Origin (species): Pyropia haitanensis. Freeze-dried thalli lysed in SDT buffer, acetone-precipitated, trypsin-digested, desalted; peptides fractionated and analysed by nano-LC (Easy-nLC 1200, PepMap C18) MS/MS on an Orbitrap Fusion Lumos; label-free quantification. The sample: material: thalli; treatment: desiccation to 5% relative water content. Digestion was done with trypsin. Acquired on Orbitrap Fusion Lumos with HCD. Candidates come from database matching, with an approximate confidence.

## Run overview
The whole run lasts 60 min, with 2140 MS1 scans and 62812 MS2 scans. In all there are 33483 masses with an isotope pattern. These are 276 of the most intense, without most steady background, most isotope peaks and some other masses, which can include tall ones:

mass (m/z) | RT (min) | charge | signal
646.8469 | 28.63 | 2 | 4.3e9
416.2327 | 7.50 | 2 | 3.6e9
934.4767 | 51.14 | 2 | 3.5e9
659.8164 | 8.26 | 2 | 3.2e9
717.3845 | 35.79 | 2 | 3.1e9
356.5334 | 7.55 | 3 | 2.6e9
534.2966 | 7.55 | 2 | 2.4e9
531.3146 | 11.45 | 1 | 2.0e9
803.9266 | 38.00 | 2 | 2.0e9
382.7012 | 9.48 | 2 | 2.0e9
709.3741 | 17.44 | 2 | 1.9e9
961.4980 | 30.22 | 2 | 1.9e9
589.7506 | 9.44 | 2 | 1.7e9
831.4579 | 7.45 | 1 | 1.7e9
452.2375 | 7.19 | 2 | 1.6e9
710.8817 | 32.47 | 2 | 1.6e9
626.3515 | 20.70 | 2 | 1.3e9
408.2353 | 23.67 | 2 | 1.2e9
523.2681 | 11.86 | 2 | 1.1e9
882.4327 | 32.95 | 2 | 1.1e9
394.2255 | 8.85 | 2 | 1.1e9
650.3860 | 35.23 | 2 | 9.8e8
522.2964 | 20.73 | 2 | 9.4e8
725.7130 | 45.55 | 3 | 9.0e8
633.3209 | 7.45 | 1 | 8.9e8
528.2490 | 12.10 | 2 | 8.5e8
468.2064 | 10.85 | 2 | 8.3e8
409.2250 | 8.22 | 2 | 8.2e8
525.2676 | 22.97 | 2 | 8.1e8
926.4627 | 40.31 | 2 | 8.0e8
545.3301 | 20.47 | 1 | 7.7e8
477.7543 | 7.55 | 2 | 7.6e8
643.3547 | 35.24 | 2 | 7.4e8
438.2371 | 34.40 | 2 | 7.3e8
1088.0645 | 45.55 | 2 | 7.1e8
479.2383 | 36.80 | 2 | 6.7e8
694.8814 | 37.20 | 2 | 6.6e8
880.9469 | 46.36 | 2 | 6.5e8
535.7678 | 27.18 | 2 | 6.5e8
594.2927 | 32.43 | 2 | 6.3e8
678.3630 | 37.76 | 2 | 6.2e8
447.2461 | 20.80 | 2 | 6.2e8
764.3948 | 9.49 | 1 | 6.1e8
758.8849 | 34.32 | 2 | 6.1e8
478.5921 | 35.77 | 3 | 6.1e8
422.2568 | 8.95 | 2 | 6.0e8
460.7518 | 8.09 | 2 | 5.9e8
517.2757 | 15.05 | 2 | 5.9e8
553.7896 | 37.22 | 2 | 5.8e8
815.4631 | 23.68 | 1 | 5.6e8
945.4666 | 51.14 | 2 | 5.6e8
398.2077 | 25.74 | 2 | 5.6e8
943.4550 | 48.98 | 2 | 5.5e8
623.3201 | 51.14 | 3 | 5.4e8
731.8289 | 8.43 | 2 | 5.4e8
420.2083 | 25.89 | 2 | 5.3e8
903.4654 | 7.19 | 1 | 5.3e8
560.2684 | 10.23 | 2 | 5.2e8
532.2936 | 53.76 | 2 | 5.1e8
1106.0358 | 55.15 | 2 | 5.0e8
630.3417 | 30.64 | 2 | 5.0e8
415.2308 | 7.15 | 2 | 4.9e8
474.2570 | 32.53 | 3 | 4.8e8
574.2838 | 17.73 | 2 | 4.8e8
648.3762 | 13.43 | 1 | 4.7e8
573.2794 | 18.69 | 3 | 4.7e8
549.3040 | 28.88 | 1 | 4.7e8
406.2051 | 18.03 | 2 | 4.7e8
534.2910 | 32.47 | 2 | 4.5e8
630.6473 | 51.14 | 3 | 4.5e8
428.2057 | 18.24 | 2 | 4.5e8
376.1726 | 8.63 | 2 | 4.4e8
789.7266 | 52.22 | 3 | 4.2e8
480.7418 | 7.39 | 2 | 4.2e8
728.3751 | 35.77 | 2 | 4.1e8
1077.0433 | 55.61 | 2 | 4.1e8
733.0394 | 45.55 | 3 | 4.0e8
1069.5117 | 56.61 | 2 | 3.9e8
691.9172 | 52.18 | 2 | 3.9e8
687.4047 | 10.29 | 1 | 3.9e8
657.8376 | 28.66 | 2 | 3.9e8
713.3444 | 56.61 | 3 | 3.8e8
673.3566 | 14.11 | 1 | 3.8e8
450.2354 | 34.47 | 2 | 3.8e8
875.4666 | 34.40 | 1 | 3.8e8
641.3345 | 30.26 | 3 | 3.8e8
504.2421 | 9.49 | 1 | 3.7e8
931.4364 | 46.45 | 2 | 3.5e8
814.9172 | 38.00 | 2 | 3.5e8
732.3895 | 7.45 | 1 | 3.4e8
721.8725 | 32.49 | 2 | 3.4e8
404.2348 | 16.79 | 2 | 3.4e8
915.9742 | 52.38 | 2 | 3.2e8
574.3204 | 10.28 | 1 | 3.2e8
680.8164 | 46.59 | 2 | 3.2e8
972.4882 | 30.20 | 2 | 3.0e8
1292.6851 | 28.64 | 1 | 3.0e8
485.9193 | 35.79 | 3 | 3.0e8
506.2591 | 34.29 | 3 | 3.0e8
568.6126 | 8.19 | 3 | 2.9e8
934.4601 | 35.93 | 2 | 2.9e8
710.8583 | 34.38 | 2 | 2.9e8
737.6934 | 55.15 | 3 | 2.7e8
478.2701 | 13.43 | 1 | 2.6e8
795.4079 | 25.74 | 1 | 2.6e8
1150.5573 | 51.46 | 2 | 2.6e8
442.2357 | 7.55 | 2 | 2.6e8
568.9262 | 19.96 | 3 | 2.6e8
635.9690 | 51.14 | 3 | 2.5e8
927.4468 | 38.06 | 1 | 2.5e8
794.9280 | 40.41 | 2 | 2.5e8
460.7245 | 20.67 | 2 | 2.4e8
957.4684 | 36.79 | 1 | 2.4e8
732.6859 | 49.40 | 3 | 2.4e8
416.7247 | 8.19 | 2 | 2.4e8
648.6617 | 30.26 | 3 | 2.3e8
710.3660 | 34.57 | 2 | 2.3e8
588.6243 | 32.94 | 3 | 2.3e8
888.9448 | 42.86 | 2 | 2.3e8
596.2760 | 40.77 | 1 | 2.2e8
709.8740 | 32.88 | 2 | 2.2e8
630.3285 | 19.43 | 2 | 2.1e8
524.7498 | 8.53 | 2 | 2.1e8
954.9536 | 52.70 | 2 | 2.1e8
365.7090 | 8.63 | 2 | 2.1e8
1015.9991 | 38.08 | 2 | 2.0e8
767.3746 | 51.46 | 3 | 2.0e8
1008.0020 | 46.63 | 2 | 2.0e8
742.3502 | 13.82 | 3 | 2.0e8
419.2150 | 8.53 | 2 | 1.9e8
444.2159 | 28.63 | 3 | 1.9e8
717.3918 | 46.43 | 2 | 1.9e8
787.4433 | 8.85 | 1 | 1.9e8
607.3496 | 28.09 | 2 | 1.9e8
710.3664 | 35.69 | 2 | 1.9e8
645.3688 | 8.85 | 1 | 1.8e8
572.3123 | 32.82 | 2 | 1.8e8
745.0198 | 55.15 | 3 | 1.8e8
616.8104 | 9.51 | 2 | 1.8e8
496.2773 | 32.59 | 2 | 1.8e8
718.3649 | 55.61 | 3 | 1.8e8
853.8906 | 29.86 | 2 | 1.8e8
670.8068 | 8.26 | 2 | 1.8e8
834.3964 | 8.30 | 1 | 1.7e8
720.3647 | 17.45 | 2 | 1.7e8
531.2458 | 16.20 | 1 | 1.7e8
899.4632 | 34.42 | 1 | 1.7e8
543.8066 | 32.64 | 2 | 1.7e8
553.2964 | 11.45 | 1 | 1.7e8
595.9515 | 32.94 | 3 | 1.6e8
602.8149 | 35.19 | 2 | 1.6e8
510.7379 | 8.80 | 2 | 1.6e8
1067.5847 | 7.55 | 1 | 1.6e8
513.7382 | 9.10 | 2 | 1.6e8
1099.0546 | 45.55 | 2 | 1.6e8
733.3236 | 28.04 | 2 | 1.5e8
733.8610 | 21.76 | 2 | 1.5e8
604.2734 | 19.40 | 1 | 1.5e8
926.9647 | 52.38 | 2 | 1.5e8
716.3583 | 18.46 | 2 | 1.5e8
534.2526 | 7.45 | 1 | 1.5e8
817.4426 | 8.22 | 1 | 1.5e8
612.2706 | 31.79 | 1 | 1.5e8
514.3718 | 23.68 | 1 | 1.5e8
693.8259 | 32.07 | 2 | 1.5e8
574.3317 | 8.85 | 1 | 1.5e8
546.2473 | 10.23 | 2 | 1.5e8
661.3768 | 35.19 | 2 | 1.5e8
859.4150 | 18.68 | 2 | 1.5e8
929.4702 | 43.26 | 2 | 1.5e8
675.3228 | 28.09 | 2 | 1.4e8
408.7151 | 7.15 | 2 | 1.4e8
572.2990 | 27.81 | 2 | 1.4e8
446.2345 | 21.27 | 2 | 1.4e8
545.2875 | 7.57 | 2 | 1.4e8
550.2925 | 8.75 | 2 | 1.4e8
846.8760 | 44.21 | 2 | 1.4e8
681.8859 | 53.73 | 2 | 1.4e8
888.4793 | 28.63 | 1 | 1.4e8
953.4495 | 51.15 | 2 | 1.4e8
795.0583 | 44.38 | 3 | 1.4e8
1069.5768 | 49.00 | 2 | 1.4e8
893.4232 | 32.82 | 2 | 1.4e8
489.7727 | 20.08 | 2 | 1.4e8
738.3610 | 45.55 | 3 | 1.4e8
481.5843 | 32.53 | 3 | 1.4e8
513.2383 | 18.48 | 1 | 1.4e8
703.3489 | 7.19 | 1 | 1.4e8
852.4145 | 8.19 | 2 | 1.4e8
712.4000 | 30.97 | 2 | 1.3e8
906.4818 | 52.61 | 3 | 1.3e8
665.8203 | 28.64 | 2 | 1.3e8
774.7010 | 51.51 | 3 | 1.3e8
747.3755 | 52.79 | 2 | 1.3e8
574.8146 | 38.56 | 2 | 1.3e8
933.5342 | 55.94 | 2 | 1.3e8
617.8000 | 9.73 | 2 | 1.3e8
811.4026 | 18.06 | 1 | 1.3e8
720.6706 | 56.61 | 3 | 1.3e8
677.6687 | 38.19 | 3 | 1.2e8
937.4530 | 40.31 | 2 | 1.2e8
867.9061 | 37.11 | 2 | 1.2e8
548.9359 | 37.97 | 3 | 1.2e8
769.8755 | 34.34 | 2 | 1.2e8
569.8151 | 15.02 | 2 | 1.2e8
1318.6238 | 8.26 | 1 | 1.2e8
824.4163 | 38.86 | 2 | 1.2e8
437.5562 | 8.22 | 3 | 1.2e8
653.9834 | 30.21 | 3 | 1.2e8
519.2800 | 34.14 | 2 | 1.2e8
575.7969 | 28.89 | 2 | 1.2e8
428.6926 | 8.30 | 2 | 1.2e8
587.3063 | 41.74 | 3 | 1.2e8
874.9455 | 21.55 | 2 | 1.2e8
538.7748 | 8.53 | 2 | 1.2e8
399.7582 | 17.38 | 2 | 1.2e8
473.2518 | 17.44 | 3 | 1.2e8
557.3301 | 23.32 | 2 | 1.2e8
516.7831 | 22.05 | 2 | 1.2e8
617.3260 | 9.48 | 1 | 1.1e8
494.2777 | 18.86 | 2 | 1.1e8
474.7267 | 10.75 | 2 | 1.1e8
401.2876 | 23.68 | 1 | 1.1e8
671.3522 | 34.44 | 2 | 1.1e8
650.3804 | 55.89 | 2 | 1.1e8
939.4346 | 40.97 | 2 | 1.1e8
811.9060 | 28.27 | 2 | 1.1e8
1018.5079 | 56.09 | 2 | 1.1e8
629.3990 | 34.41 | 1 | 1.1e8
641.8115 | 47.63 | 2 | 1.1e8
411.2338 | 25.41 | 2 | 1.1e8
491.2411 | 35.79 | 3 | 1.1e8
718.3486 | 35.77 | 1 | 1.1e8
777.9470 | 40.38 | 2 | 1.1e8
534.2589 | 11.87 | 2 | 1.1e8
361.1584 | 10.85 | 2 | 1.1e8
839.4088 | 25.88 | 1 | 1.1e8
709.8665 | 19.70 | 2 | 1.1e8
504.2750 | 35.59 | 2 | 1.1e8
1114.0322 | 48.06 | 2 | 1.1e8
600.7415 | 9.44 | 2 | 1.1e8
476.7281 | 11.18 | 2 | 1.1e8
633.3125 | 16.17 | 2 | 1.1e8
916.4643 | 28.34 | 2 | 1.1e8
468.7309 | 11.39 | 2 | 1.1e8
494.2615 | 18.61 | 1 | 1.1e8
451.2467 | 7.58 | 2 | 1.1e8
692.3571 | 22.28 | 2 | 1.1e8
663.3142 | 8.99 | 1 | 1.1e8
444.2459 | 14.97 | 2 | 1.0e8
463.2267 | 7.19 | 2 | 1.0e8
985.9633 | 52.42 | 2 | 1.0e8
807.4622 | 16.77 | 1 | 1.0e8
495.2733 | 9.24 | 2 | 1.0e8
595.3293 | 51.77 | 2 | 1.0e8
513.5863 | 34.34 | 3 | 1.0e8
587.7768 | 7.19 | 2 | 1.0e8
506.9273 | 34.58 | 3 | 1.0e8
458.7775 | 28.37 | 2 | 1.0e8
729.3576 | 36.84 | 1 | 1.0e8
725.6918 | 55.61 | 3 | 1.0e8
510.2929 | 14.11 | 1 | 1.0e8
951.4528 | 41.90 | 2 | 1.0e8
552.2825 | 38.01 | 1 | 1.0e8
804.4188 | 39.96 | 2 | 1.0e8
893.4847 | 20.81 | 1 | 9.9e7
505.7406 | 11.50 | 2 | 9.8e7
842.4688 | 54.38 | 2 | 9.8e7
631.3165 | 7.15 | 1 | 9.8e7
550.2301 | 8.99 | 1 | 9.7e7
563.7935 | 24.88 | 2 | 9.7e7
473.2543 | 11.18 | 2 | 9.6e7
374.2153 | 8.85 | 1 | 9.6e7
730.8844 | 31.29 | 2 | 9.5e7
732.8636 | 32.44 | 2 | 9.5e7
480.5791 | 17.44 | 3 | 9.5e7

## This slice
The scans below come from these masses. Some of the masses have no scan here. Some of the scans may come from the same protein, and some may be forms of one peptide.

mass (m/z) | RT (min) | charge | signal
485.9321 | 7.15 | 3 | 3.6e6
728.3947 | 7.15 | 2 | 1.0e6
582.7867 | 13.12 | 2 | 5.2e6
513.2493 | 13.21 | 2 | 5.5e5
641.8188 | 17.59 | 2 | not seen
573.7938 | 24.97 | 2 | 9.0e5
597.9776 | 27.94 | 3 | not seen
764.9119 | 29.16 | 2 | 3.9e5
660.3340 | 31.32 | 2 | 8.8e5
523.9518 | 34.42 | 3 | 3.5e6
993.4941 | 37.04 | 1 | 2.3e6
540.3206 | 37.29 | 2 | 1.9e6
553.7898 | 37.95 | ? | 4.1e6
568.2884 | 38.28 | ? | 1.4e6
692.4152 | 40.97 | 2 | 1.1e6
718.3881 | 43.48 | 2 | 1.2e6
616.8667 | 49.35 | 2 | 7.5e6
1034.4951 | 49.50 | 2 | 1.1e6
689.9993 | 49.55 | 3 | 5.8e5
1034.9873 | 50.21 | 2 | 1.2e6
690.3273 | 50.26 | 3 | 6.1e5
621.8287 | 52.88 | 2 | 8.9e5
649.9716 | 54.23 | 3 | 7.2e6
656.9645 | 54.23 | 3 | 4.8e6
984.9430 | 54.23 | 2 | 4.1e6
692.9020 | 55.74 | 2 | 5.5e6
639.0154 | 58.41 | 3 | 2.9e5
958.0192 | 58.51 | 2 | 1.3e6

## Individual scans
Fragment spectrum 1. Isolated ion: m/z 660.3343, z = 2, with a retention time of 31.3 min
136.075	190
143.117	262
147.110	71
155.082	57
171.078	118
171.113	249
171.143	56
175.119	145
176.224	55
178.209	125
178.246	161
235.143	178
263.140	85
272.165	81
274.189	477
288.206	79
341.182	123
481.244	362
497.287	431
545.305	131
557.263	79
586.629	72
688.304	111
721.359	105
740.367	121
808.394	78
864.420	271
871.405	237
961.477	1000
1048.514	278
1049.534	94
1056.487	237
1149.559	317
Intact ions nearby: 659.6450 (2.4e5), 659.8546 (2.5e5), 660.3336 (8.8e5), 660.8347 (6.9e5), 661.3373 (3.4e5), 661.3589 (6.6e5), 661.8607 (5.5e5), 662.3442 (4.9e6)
Peptide: AVTSPGFDVGDVR
Confidence in the match: 0.99
Source protein: Uncharacterized protein (I4F81_006044, A0ACC3C034, Pyropia yezoensis)
Matched peaks:
m/z 143.117: a2
m/z 155.082: internal-PG
m/z 171.113: b2
m/z 175.119: y1
m/z 272.165: b3
m/z 274.189: y2
m/z 341.182: b4-H2O
m/z 481.244: y9++
m/z 545.305: y5
m/z 864.420: y8
m/z 961.477: y9
m/z 1048.514: y10
m/z 1149.559: y11

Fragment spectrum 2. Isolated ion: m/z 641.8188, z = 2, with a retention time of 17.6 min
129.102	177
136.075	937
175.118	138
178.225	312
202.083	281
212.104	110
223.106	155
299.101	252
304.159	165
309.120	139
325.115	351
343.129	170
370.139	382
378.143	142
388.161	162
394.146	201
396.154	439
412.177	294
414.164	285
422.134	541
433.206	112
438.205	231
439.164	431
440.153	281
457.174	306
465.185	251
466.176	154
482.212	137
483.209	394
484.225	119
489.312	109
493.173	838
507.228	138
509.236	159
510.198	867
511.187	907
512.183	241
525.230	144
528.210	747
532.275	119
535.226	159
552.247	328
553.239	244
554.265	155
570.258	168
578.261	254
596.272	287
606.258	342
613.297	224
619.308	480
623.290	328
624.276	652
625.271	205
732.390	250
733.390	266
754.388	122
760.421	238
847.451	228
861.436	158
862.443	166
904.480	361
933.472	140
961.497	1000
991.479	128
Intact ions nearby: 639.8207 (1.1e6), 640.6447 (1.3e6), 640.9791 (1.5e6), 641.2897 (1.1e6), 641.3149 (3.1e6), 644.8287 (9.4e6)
Peptide: ASYGGSGDVAASIK
Confidence in the match: 0.90
Source protein: Uncharacterized protein (I4F81_010684, A0ACC3CDZ8, Pyropia yezoensis)
Matched peaks:
m/z 129.102: y1-H2O
m/z 136.075: imm(Y)
m/z 489.312: y5
m/z 554.265: y12-NH3++
m/z 760.421: y8
m/z 847.451: y9
m/z 904.480: y10
m/z 961.497: y11
Likely also present: KVAAETDDGTAELSVEER, 3+, precursor 640.64. Ions: y1 175.118, y3 433.206, y4 532.275, y5 619.308, y6 732.390, y7 861.436

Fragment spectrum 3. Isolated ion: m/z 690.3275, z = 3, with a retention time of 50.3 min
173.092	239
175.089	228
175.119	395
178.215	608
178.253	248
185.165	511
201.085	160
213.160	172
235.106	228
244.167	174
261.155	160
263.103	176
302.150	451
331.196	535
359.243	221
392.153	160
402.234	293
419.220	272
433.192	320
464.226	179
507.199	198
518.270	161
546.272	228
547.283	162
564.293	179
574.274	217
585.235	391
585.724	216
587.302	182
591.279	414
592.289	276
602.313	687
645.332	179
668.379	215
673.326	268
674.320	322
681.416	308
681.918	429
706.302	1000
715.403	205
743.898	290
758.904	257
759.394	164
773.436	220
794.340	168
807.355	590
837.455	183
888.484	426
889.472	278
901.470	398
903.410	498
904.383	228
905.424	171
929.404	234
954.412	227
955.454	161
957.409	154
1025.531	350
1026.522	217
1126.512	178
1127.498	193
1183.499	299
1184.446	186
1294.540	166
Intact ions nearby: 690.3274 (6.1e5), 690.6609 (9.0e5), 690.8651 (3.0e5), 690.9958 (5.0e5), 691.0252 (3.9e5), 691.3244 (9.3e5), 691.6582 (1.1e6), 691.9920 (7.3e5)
Peptide: VIPGFMLQGGDFTN(deam)GDGTGGK
Confidence in the match: 0.90
Source protein: Uncharacterized protein (I4F81_003251, A0ACC3BRW9, Pyropia yezoensis)
Matched peaks:
m/z 173.092: y4-NH3++
m/z 185.165: a2
m/z 213.160: b2
m/z 261.155: y3
m/z 302.150: internal-PGF
m/z 419.220: y5
m/z 433.192: internal-PGFM
m/z 546.272: internal-PGFML
m/z 591.279: y7
m/z 645.332: b6
m/z 706.302: y8
m/z 807.355: y9
m/z 954.412: y10
m/z 1183.499: y13
m/z 1294.540: y14-NH3

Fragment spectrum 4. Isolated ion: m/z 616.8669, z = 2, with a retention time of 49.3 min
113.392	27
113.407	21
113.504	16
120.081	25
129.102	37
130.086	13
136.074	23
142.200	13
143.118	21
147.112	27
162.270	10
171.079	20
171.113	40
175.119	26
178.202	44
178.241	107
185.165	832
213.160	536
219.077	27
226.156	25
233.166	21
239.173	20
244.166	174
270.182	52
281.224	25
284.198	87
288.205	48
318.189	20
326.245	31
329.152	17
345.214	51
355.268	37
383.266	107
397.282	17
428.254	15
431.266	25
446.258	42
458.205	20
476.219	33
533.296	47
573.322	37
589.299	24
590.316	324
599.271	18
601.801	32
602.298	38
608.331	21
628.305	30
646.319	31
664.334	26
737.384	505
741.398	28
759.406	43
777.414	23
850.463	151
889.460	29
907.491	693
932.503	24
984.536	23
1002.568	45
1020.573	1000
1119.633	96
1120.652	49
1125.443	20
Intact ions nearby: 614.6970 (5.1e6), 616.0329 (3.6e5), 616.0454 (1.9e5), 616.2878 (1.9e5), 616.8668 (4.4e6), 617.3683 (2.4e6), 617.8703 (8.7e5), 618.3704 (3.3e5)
Peptide: IVLGLFGSTTPK
Confidence in the match: 0.99
Source protein: Uncharacterized protein (I4F81_003251, A0ACC3BRW9, Pyropia yezoensis)
Matched peaks:
m/z 120.081: imm(F)
m/z 129.102: y1-H2O
m/z 130.086: y1-NH3
m/z 143.118: internal-LG-CO
m/z 147.112: y1
m/z 171.113: internal-LG
m/z 185.165: a2
m/z 213.160: b2
m/z 226.156: y2-H2O
m/z 244.166: y2
m/z 270.182: internal-VLG
m/z 284.198: internal-LGL
m/z 326.245: b3
m/z 345.214: y3
m/z 355.268: a4
m/z 383.266: b4
m/z 428.254: y4-H2O
m/z 431.266: internal-LGLF
m/z 446.258: y4
m/z 533.296: y5
m/z 590.316: y6
m/z 737.384: y7
m/z 850.463: y8
m/z 907.491: y9
m/z 1002.568: y10-H2O
m/z 1020.573: y10
m/z 1119.633: y11

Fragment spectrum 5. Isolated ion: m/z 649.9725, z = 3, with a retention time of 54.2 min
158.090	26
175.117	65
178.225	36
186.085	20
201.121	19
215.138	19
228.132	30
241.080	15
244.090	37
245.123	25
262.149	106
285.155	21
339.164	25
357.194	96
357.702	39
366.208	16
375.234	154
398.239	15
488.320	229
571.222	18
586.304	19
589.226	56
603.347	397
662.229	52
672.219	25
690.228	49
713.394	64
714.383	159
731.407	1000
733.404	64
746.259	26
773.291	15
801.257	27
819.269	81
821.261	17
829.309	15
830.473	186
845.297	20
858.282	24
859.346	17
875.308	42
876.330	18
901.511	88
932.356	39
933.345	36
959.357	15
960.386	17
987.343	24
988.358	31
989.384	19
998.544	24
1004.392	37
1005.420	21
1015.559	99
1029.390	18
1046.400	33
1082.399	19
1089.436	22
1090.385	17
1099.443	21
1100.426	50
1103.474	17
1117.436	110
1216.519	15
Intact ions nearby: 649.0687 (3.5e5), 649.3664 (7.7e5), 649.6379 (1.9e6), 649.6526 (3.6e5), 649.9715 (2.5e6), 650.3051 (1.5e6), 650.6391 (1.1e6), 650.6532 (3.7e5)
Peptide: EDEEGSEGAAAAAPSSLVTR with an M+1 precursor
Confidence in the match: 0.50
Source protein: Uncharacterized protein (I4F81_001127, A0ACC3BKN3, Pyropia yezoensis), if the peptide is right
Matched peaks:
m/z 158.090: y1-NH3
m/z 175.117: y1
m/z 285.155: internal-AAAA
m/z 375.234: y3
m/z 488.320: y4
m/z 830.473: y8
m/z 901.511: y9
m/z 1046.400: b11
m/z 1089.436: a12
m/z 1117.436: b12

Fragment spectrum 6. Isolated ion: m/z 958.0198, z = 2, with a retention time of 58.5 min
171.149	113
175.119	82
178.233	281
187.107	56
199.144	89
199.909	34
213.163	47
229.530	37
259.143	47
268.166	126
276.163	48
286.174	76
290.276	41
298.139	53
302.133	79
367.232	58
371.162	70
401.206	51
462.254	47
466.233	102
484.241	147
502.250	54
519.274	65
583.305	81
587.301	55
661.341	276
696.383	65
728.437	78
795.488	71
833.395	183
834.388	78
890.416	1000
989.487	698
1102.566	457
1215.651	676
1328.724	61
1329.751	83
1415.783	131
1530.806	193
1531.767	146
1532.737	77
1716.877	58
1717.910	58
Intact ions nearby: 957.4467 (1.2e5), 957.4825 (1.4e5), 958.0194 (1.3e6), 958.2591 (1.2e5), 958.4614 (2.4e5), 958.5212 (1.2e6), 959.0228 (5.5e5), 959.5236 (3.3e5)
Peptide: VVSVDSILLVGGADAGWTR
Confidence in the match: 0.98
Source protein: Uncharacterized protein (I4F81_008438, A0ACC3C7G6, Pyropia yezoensis)
Matched peaks:
m/z 171.149: a2
m/z 175.119: y1
m/z 187.107: internal-VS
m/z 199.144: b2
m/z 259.143: y2-NH3
m/z 268.166: b3-H2O
m/z 276.163: y2
m/z 286.174: b3
m/z 302.133: internal-SVD
m/z 367.232: b4-H2O
m/z 401.206: internal-VSVD
m/z 462.254: y3
m/z 502.250: y4-NH3
m/z 519.274: y4
m/z 587.301: b6
m/z 833.395: y8
m/z 890.416: y9
m/z 989.487: y10
m/z 1102.566: y11
m/z 1215.651: y12
m/z 1328.724: y13
m/z 1415.783: y14
m/z 1530.806: y15
m/z 1716.877: y17

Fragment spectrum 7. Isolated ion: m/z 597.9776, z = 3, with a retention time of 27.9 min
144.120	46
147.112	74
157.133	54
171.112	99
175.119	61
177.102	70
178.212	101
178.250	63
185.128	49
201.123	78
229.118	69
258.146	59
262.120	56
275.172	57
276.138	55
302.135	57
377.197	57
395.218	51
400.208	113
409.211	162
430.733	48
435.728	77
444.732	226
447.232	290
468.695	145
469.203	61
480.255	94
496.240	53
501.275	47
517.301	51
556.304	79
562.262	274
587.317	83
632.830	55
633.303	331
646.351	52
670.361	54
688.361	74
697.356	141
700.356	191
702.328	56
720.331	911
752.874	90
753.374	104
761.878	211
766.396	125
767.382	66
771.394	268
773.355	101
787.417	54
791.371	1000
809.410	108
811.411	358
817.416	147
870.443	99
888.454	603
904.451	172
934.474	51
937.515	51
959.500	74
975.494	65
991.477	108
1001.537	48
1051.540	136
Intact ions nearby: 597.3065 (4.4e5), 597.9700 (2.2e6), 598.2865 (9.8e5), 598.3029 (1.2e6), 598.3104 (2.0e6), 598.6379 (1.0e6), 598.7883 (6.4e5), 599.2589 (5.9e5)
Peptide: GIVEENVNKYEELQK
Confidence in the match: 0.99
Source protein: Uncharacterized protein (I4F81_010684, A0ACC3CDZ8, Pyropia yezoensis)
Matched peaks:
m/z 147.112: y1
m/z 171.112: b2
m/z 258.146: y2-NH3
m/z 275.172: y2
m/z 517.301: y4
m/z 632.830: y10++
m/z 646.351: y5
m/z 688.361: y11-H2O++
m/z 697.356: y11++
m/z 752.874: y12-H2O++
m/z 753.374: y12-NH3++
m/z 761.878: y12++
m/z 809.410: y6
m/z 811.411: y13++
m/z 937.515: y7
m/z 1051.540: y8
Likely also present: M(ox)KTPITEAIASADSQGR, 3+, precursor 597.97. Ions: y1 175.119, b2 276.138, y4 447.232, y5 562.262, y6 633.303, y7 720.331, y8 791.371, b7 817.416, b8 888.454, y9 904.451, y10 975.494, b9 1001.537

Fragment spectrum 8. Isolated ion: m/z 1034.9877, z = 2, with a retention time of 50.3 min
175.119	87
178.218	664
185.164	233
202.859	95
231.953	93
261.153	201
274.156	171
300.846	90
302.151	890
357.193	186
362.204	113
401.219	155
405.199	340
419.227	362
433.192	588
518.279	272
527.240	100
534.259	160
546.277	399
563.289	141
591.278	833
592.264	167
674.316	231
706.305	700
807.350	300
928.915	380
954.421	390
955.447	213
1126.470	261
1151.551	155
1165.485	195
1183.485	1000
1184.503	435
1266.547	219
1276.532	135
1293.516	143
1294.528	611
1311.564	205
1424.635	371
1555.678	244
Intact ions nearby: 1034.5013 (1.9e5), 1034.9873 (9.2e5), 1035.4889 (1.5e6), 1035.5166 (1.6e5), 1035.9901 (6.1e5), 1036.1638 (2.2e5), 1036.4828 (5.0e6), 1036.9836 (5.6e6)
The same neutral mass as scan 3, at another charge and at about the same time. Shared peaks include scan 3's y3, y5, y7, y8, y9, y10 and y13.
Peptide: VIPGFMLQGGDFTN(deam)GDGTGGK
Confidence in the match: 0.98
Source protein: Uncharacterized protein (I4F81_003251, A0ACC3BRW9, Pyropia yezoensis)
Matched peaks:
m/z 185.164: a2
m/z 261.153: y3
m/z 302.151: internal-PGF
m/z 362.204: y4
m/z 401.219: y5-H2O
m/z 419.227: y5
m/z 433.192: internal-PGFM
m/z 534.259: y6
m/z 546.277: internal-PGFML
m/z 591.278: y7
m/z 706.305: y8
m/z 807.350: y9
m/z 928.915: y19++
m/z 954.421: y10
m/z 1126.470: y12
m/z 1165.485: y13-H2O
m/z 1183.485: y13
m/z 1294.528: y14-NH3
m/z 1311.564: y14
m/z 1424.635: y15
m/z 1555.678: y16

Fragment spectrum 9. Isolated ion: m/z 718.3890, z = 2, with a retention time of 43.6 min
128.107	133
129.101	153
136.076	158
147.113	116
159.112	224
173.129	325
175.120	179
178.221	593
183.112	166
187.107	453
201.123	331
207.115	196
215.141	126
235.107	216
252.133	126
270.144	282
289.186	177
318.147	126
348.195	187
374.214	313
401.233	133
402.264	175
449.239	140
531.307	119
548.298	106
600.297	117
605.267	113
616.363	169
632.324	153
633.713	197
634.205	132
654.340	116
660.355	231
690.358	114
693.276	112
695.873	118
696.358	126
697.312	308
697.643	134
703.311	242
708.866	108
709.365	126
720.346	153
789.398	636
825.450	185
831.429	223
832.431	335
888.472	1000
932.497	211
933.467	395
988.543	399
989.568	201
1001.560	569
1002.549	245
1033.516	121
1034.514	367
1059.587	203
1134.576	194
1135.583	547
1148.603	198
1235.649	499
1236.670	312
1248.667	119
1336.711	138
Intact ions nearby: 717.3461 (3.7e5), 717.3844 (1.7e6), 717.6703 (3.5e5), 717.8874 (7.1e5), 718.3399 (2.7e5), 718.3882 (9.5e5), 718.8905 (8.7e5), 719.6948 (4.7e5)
Peptide: VTSFLVEEEIAAK
Confidence in the match: 0.99
Source protein: Uncharacterized protein (I4F81_006661, A0ACC3C2X3, Pyropia yezoensis)
Matched peaks:
m/z 129.101: y1-H2O
m/z 147.113: y1
m/z 173.129: a2
m/z 183.112: b2-H2O
m/z 201.123: b2
m/z 270.144: b3-H2O
m/z 289.186: y3
m/z 402.264: y4
m/z 449.239: internal-TSFL
m/z 531.307: y5
m/z 548.298: b5
m/z 660.355: y6
m/z 789.398: y7
m/z 888.472: y8
m/z 1001.560: y9
m/z 1034.514: b9
m/z 1148.603: y10
m/z 1235.649: y11
m/z 1336.711: y12

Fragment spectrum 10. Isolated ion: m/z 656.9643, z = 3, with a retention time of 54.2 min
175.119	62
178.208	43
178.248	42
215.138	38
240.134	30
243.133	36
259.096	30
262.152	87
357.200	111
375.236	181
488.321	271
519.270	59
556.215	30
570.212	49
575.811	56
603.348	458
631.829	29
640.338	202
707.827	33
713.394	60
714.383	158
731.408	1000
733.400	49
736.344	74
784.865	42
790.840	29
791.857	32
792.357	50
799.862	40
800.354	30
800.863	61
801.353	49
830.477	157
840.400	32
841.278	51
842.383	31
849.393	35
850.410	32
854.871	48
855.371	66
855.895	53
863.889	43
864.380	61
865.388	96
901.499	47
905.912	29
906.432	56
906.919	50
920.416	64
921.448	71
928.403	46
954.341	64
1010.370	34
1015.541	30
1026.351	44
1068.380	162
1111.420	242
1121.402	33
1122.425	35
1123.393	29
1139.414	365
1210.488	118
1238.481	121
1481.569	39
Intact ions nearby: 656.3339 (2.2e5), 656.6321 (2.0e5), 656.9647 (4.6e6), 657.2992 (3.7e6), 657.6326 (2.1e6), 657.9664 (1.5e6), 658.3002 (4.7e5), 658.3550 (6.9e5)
Peptide: EDEEGSEGAAAAAPSSLVTR, carrying a sodium ion in place of a proton (+21.982 Da) at an undetermined site
Confidence in the match: 0.40
Source protein: Uncharacterized protein (I4F81_001127, A0ACC3BKN3, Pyropia yezoensis), if the peptide is right
Matched peaks:
m/z 175.119: y1
m/z 240.134: internal-AAP
m/z 375.236: y3
m/z 488.321: y4
m/z 830.477: y8
m/z 920.416: y19++
m/z 1068.380: b11
m/z 1111.420: a12
m/z 1121.402: b12-H2O
m/z 1139.414: b12
m/z 1481.569: b16

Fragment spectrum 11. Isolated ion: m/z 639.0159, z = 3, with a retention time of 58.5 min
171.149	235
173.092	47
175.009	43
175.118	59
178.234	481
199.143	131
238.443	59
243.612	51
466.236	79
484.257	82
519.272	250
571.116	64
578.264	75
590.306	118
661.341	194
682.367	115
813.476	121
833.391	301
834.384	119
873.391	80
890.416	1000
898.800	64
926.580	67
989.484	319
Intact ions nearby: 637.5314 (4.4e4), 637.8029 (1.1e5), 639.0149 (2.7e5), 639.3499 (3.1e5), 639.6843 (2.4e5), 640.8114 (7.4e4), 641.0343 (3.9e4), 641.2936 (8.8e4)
The same neutral mass as scan 6, at another charge and at about the same time. Recurring here: scan 6's b2, y1, y4, y8, y9 and y10.
Peptide: VVSVDSILLVGGADAGWTR
Confidence in the match: 0.90
Source protein: Uncharacterized protein (I4F81_008438, A0ACC3C7G6, Pyropia yezoensis)
Matched peaks:
m/z 171.149: a2
m/z 175.118: y1
m/z 199.143: b2
m/z 519.272: y4
m/z 590.306: y5
m/z 813.476: b8
m/z 833.391: y8
m/z 873.391: y9-NH3
m/z 890.416: y9
m/z 989.484: y10

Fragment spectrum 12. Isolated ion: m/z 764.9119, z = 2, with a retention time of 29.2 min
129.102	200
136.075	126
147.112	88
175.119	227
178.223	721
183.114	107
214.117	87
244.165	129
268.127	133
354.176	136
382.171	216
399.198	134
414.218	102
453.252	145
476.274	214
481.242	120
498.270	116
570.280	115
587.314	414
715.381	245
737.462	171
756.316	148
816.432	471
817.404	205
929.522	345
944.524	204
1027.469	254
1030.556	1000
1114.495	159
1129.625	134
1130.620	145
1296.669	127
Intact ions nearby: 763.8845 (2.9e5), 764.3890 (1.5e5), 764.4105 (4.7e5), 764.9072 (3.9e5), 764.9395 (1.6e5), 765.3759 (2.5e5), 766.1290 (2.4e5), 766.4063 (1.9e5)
Peptide: LGGGNVTLTQPSLDR with an M+1 precursor
Confidence in the match: 0.99
Source protein: Uncharacterized protein (I4F81_010032, A0ACC3CBA6, Pyropia yezoensis)
Matched peaks:
m/z 175.119: y1
m/z 382.171: b5-NH3
m/z 399.198: b5
m/z 481.242: b6-NH3
m/z 498.270: b6
m/z 570.280: y5-NH3
m/z 587.314: y5
m/z 715.381: y6
m/z 816.432: y7
m/z 929.522: y8
m/z 1030.556: y9
m/z 1129.625: y10
m/z 1130.620: y10 iso1

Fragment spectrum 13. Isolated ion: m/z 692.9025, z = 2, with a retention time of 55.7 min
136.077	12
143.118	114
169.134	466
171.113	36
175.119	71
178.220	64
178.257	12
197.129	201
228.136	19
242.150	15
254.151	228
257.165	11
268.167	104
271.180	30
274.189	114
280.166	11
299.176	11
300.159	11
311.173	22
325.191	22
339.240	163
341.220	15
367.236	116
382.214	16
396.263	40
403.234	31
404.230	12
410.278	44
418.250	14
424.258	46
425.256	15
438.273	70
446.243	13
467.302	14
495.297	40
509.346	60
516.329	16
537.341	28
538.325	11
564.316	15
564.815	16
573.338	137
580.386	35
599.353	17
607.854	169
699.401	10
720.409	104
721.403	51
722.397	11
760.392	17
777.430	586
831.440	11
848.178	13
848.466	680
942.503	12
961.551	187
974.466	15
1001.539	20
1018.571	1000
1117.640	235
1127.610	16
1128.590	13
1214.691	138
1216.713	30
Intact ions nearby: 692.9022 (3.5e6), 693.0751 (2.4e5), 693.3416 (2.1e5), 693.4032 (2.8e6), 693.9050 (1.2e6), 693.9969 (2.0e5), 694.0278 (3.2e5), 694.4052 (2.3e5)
Peptide: GLPVGLAGFGIEVR
Confidence in the match: 0.99
Source protein: Uncharacterized protein (I4F81_008438, A0ACC3C7G6, Pyropia yezoensis)
Matched peaks:
m/z 143.118: a2
m/z 169.134: internal-PV-CO
m/z 171.113: b2
m/z 175.119: y1
m/z 197.129: internal-PV
m/z 242.150: internal-GLA
m/z 254.151: internal-PVG
m/z 257.165: y2-NH3
m/z 268.167: b3
m/z 274.189: y2
m/z 300.159: internal-GIE
m/z 339.240: a4
m/z 341.220: internal-VGLA
m/z 367.236: b4
m/z 396.263: a5
m/z 403.234: y3
m/z 424.258: b5
m/z 438.273: internal-PVGLA
m/z 495.297: internal-PVGLAG
m/z 509.346: a6
m/z 537.341: b6
m/z 573.338: y5
m/z 607.854: y12++
m/z 720.409: y6
m/z 777.430: y7
m/z 831.440: y8-NH3
m/z 848.466: y8
m/z 961.551: y9
m/z 1001.539: y10-NH3
m/z 1018.571: y10
m/z 1117.640: y11
m/z 1214.691: y12

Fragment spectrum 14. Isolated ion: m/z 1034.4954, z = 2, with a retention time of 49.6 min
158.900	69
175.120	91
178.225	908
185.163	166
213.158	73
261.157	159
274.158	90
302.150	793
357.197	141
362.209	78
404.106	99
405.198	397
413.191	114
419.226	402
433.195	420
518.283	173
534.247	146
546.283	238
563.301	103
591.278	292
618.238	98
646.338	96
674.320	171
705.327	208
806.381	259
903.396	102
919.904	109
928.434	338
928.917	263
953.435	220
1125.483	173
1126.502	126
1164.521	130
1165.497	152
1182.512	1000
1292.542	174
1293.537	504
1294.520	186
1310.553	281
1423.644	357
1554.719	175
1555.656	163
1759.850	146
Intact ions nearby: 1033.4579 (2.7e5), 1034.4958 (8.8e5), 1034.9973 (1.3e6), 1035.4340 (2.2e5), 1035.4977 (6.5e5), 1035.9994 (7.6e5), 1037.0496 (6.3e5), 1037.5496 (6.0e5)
Against scan 3, this peptide measures about 0.98 Da lighter. Recurring here: that scan's b2, y3, y5 and y7. Moved by the same mass: that scan's y8 to 705.327, y10 to 953.435, y13 to 1182.512.
Peptide: VIPGFMLQGGDFTNGDGTGGK
Confidence in the match: 0.99
Source protein: Uncharacterized protein (I4F81_003251, A0ACC3BRW9, Pyropia yezoensis)
Matched peaks:
m/z 185.163: a2
m/z 213.158: b2
m/z 261.157: y3
m/z 302.150: internal-PGF
m/z 362.209: y4
m/z 419.226: y5
m/z 433.195: internal-PGFM
m/z 534.247: y6
m/z 591.278: y7
m/z 705.327: y8
m/z 919.904: y19-NH3++
m/z 928.434: y19++
m/z 953.435: y10
m/z 1125.483: y12
m/z 1165.497: y13-NH3
m/z 1182.512: y13
m/z 1292.542: y14-H2O
m/z 1293.537: y14-NH3
m/z 1310.553: y14
m/z 1423.644: y15

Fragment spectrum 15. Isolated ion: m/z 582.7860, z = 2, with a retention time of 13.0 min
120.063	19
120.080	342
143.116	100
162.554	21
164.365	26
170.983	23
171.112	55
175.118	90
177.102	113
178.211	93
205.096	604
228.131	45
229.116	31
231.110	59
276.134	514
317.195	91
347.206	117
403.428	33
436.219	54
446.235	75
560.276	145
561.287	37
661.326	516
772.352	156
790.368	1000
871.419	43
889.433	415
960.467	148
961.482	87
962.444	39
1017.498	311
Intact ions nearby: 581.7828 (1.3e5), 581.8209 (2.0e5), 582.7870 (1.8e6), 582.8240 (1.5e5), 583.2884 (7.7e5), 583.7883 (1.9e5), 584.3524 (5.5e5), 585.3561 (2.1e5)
Peptide: FGAVETNEAAR
Confidence in the match: 0.99
Source protein: Uncharacterized protein (I4F81_010684, A0ACC3CDZ8, Pyropia yezoensis)
Matched peaks:
m/z 120.080: imm(F)
m/z 143.116: internal-AV-CO
m/z 171.112: internal-AV
m/z 175.118: y1
m/z 177.102: a2
m/z 205.096: b2
m/z 229.116: internal-VE
m/z 276.134: b3
m/z 317.195: y3
m/z 436.219: y8-H2O++
m/z 446.235: y4
m/z 560.276: y5
m/z 661.326: y6
m/z 772.352: y7-H2O
m/z 790.368: y7
m/z 871.419: y8-H2O
m/z 889.433: y8
m/z 960.467: y9
m/z 1017.498: y10

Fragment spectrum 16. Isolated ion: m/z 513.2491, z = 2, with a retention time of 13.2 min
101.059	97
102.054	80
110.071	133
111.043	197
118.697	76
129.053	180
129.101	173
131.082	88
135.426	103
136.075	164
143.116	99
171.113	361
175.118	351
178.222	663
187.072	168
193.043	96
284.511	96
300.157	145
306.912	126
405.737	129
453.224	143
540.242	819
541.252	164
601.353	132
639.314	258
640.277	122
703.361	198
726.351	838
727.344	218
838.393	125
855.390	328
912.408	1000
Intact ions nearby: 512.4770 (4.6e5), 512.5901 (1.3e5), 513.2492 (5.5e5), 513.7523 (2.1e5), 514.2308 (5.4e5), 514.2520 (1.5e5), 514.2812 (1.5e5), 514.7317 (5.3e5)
Peptide: LGESVSYDR
Confidence in the match: 0.99
Source protein: Uncharacterized protein (I4F81_011571, A0ACC3CFM9, Pyropia yezoensis)
Matched peaks:
m/z 102.054: imm(E)
m/z 136.075: imm(Y)
m/z 143.116: a2
m/z 171.113: b2
m/z 175.118: y1
m/z 187.072: internal-GE
m/z 300.157: b3
m/z 540.242: y4
m/z 639.314: y5
m/z 726.351: y6
m/z 855.390: y7
m/z 912.408: y8

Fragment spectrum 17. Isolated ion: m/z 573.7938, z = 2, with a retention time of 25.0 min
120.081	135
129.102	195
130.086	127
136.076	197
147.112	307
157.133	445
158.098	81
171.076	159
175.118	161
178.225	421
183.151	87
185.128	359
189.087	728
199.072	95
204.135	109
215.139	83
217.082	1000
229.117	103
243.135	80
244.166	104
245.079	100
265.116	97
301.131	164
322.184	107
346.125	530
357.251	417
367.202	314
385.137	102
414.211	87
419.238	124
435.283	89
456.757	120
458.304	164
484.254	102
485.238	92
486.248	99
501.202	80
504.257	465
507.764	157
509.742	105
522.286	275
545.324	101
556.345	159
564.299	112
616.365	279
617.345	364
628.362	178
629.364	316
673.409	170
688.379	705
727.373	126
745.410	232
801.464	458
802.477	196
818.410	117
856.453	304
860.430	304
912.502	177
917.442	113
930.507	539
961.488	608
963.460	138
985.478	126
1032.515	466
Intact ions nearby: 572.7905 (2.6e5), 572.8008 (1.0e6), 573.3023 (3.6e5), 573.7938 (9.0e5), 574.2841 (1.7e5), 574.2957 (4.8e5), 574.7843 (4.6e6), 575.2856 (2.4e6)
Peptide: no reliable match

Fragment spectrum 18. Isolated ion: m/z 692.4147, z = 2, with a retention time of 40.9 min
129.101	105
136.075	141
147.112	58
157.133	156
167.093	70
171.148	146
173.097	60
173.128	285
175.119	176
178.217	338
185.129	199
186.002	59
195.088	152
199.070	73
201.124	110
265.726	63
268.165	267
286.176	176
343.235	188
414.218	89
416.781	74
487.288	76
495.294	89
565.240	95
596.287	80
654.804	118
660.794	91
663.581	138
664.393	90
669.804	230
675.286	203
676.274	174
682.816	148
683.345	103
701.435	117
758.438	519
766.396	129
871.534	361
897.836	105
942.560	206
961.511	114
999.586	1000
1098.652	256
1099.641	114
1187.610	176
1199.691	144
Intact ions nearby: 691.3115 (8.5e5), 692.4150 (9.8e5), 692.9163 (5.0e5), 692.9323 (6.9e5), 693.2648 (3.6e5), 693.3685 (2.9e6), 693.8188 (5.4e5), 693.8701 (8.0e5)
Peptide: LATVGALGTLGSPVK
Confidence in the match: 0.99
Source protein: Uncharacterized protein (I4F81_005502, A0ACC3BY21, Pyropia yezoensis)
Matched peaks:
m/z 129.101: y1-H2O
m/z 147.112: y1
m/z 157.133: a2
m/z 173.128: internal-TV-CO
m/z 185.129: b2
m/z 201.124: internal-TV
m/z 268.165: b3-H2O
m/z 286.176: b3
m/z 343.235: y3
m/z 487.288: y5
m/z 495.294: b6-H2O
m/z 758.438: y8
m/z 871.534: y9
m/z 942.560: y10
m/z 999.586: y11
m/z 1098.652: y12
m/z 1199.691: y13

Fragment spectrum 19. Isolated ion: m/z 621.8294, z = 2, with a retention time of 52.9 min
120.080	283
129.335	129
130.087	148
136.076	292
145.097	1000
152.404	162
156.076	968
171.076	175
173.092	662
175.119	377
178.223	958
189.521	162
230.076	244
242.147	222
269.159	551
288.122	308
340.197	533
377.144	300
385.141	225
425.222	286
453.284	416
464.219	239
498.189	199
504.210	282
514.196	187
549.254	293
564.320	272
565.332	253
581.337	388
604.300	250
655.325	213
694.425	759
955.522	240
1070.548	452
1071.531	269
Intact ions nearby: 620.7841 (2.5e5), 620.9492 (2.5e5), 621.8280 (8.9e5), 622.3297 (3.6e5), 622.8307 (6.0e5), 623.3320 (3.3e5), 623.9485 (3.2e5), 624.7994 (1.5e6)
Peptide: TADNFLQLALH
Confidence in the match: 0.99
Source protein: Uncharacterized protein (I4F81_003251, A0ACC3BRW9, Pyropia yezoensis)
Matched peaks:
m/z 120.080: imm(F)
m/z 145.097: a2
m/z 156.076: y1
m/z 173.092: b2
m/z 230.076: internal-DN
m/z 242.147: internal-LQ
m/z 269.159: y2
m/z 288.122: b3
m/z 340.197: y3
m/z 377.144: internal-DNF
m/z 385.141: b4-NH3
m/z 453.284: y4
m/z 564.320: y5-NH3
m/z 581.337: y5
m/z 694.425: y6
m/z 955.522: y8
m/z 1070.548: y9

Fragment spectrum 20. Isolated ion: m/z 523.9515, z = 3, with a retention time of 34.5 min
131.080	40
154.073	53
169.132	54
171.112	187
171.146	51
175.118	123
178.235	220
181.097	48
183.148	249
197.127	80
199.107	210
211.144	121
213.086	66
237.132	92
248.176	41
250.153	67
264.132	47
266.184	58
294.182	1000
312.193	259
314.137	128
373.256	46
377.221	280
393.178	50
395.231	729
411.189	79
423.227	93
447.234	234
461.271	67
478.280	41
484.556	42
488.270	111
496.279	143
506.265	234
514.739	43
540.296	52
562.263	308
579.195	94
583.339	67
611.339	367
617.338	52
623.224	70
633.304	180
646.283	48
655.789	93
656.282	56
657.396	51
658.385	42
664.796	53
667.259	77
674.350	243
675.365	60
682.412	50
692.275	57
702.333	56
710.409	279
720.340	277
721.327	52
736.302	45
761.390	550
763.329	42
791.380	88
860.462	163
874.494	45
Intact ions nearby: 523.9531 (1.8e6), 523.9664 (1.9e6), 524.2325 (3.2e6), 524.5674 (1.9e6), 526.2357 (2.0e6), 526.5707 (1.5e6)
Peptide: HVVFGAVVSGEDVVR
Confidence in the match: 0.99
Source protein: Uncharacterized protein (I4F81_003251, A0ACC3BRW9, Pyropia yezoensis)
Matched peaks:
m/z 175.118: y1
m/z 237.132: b2
m/z 373.256: y3
m/z 540.296: b5
m/z 583.339: a6
m/z 611.339: b6
m/z 617.338: y5
m/z 674.350: y6
m/z 682.412: a7
m/z 710.409: b7
m/z 761.390: y7
m/z 860.462: y8

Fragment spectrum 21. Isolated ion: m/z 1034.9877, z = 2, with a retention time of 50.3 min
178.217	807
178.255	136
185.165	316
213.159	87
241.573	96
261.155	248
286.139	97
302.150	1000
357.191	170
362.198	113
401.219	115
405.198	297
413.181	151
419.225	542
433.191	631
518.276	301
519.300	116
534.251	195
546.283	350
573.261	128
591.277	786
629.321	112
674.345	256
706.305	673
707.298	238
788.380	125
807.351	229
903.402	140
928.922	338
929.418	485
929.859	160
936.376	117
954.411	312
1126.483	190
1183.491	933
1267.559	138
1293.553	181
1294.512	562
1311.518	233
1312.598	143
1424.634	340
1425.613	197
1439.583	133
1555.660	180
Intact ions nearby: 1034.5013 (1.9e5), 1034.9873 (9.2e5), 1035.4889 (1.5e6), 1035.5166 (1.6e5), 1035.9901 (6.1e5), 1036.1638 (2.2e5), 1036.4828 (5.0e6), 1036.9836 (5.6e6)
Same precursor as scan 8 and at about the same time. Shared peaks include scan 8's y8, y9, y10, y12, y13, y15, y16 and y19++.
Peptide: VIPGFMLQGGDFTN(deam)GDGTGGK
Confidence in the match: 0.99
Source protein: Uncharacterized protein (I4F81_003251, A0ACC3BRW9, Pyropia yezoensis)
Matched peaks:
m/z 185.165: a2
m/z 213.159: b2
m/z 261.155: y3
m/z 302.150: internal-PGF
m/z 362.198: y4
m/z 401.219: y5-H2O
m/z 419.225: y5
m/z 433.191: internal-PGFM
m/z 534.251: y6
m/z 573.261: y7-H2O
m/z 591.277: y7
m/z 706.305: y8
m/z 807.351: y9
m/z 928.922: y19++
m/z 929.418: y19++ iso1
m/z 954.411: y10
m/z 1126.483: y12
m/z 1183.491: y13
m/z 1293.553: y14-H2O
m/z 1294.512: y14-NH3
m/z 1424.634: y15
m/z 1555.660: y16

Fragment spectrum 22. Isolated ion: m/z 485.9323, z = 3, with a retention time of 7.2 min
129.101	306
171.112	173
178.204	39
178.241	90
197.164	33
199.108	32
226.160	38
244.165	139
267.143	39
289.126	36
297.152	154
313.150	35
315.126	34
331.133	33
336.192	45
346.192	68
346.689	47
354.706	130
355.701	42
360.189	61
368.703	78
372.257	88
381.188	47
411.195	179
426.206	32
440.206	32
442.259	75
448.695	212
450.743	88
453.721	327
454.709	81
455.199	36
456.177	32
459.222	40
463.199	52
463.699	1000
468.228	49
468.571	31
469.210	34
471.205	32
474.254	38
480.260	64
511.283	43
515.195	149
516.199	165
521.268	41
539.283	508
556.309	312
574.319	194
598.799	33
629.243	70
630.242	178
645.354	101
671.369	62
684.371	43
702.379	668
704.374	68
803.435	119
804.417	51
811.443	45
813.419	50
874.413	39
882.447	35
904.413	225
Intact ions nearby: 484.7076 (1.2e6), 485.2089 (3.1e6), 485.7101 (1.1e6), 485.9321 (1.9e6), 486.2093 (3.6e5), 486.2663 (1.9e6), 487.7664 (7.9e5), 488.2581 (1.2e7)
Peptide: KIEANPTGASDKPK
Confidence in the match: 0.99
Source protein: Uncharacterized protein (I4F81_003251, A0ACC3BRW9, Pyropia yezoensis)
Matched peaks:
m/z 129.101: y1-H2O
m/z 244.165: y2
m/z 313.150: internal-NPT
m/z 368.703: b7-H2O++
m/z 372.257: y3
m/z 442.259: b4
m/z 450.743: y9++
m/z 480.260: p-NH3+++
m/z 539.283: b5-NH3
m/z 556.309: b5
m/z 574.319: y5
m/z 598.799: y12-H2O++
m/z 645.354: y6
m/z 684.371: y7-H2O
m/z 702.379: y7
m/z 803.435: y8
m/z 811.443: b8

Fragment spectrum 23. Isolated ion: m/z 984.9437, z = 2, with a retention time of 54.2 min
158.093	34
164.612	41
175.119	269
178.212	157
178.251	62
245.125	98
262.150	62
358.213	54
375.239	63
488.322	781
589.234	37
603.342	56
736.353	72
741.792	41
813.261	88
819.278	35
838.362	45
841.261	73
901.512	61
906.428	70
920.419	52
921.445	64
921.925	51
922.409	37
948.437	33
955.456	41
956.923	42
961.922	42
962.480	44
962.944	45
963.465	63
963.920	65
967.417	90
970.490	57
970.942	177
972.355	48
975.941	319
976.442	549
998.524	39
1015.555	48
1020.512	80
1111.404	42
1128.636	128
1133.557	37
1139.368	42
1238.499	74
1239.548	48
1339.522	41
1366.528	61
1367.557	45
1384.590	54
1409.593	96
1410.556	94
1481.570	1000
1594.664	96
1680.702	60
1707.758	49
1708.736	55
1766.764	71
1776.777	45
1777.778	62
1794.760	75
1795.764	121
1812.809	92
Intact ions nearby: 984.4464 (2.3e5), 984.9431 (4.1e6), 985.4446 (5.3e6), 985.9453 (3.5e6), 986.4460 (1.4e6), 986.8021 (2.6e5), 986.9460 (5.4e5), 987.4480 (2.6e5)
Peptide: no reliable match

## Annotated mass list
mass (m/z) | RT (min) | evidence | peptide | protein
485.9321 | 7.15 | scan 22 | KIEANPTGASDKPK | Uncharacterized protein (A0ACC3BRW9)
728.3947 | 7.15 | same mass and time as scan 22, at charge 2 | KIEANPTGASDKPK | Uncharacterized protein (A0ACC3BRW9)
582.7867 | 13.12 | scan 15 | FGAVETNEAAR | Uncharacterized protein (A0ACC3CDZ8)
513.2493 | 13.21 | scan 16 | LGESVSYDR | Uncharacterized protein (A0ACC3CFM9)
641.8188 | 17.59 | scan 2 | ASYGGSGDVAASIK | Uncharacterized protein (A0ACC3CDZ8)
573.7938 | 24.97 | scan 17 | unknown | -
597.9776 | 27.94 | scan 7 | GIVEENVNKYEELQK | Uncharacterized protein (A0ACC3CDZ8)
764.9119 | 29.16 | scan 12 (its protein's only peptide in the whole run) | LGGGNVTLTQPSLDR with an M+1 precursor | Uncharacterized protein (A0ACC3CBA6) (rests on one peptide)
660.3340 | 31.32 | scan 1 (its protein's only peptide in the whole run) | AVTSPGFDVGDVR | Uncharacterized protein (A0ACC3C034) (rests on one peptide)
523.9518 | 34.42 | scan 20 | HVVFGAVVSGEDVVR | Uncharacterized protein (A0ACC3BRW9)
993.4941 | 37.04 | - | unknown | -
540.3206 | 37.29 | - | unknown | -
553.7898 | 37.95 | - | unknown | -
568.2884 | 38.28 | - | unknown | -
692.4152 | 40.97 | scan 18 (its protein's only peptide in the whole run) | LATVGALGTLGSPVK | Uncharacterized protein (A0ACC3BY21) (rests on one peptide)
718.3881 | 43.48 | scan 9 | VTSFLVEEEIAAK | Uncharacterized protein (A0ACC3C2X3)
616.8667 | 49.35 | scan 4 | IVLGLFGSTTPK | Uncharacterized protein (A0ACC3BRW9)
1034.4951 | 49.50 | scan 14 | VIPGFMLQGGDFTNGDGTGGK | Uncharacterized protein (A0ACC3BRW9)
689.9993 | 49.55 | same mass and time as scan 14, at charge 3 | VIPGFMLQGGDFTNGDGTGGK | Uncharacterized protein (A0ACC3BRW9)
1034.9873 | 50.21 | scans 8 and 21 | VIPGFMLQGGDFTN(deam)GDGTGGK | Uncharacterized protein (A0ACC3BRW9)
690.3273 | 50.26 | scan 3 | VIPGFMLQGGDFTN(deam)GDGTGGK | Uncharacterized protein (A0ACC3BRW9)
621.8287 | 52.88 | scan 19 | TADNFLQLALH | Uncharacterized protein (A0ACC3BRW9)
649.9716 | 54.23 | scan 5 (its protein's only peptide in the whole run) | EDEEGSEGAAAAAPSSLVTR with an M+1 precursor (only a guess) | Uncharacterized protein (A0ACC3BKN3), if the peptide is right (rests on one peptide)
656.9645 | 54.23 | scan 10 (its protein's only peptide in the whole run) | EDEEGSEGAAAAAPSSLVTR, carrying a sodium ion in place of a proton (+21.982 Da) at an undetermined site (only a guess) | Uncharacterized protein (A0ACC3BKN3), if the peptide is right (rests on one peptide)
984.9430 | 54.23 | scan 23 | unknown | -
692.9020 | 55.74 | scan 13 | GLPVGLAGFGIEVR | Uncharacterized protein (A0ACC3C7G6)
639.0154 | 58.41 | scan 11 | VVSVDSILLVGGADAGWTR | Uncharacterized protein (A0ACC3C7G6)
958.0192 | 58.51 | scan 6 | VVSVDSILLVGGADAGWTR | Uncharacterized protein (A0ACC3C7G6)

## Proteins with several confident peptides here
- Scans 2, 7 and 15: 3 peptides of Uncharacterized protein (I4F81_010684, A0ACC3CDZ8, Pyropia yezoensis). These scans cover residues 353-366, 391-401 and 433-447 of its 549 residues.
- Scans 3, 4, 8, 14, 19, 20, 21 and 22: 5 peptides of Uncharacterized protein (I4F81_003251, A0ACC3BRW9, Pyropia yezoensis). These scans cover residues 52-74, 88-108 and 158-186 of its 207 residues.
- Scans 6, 11 and 13: 2 peptides of Uncharacterized protein (I4F81_008438, A0ACC3C7G6, Pyropia yezoensis). These scans cover residues 382-400 and 420-433 of its 442 residues.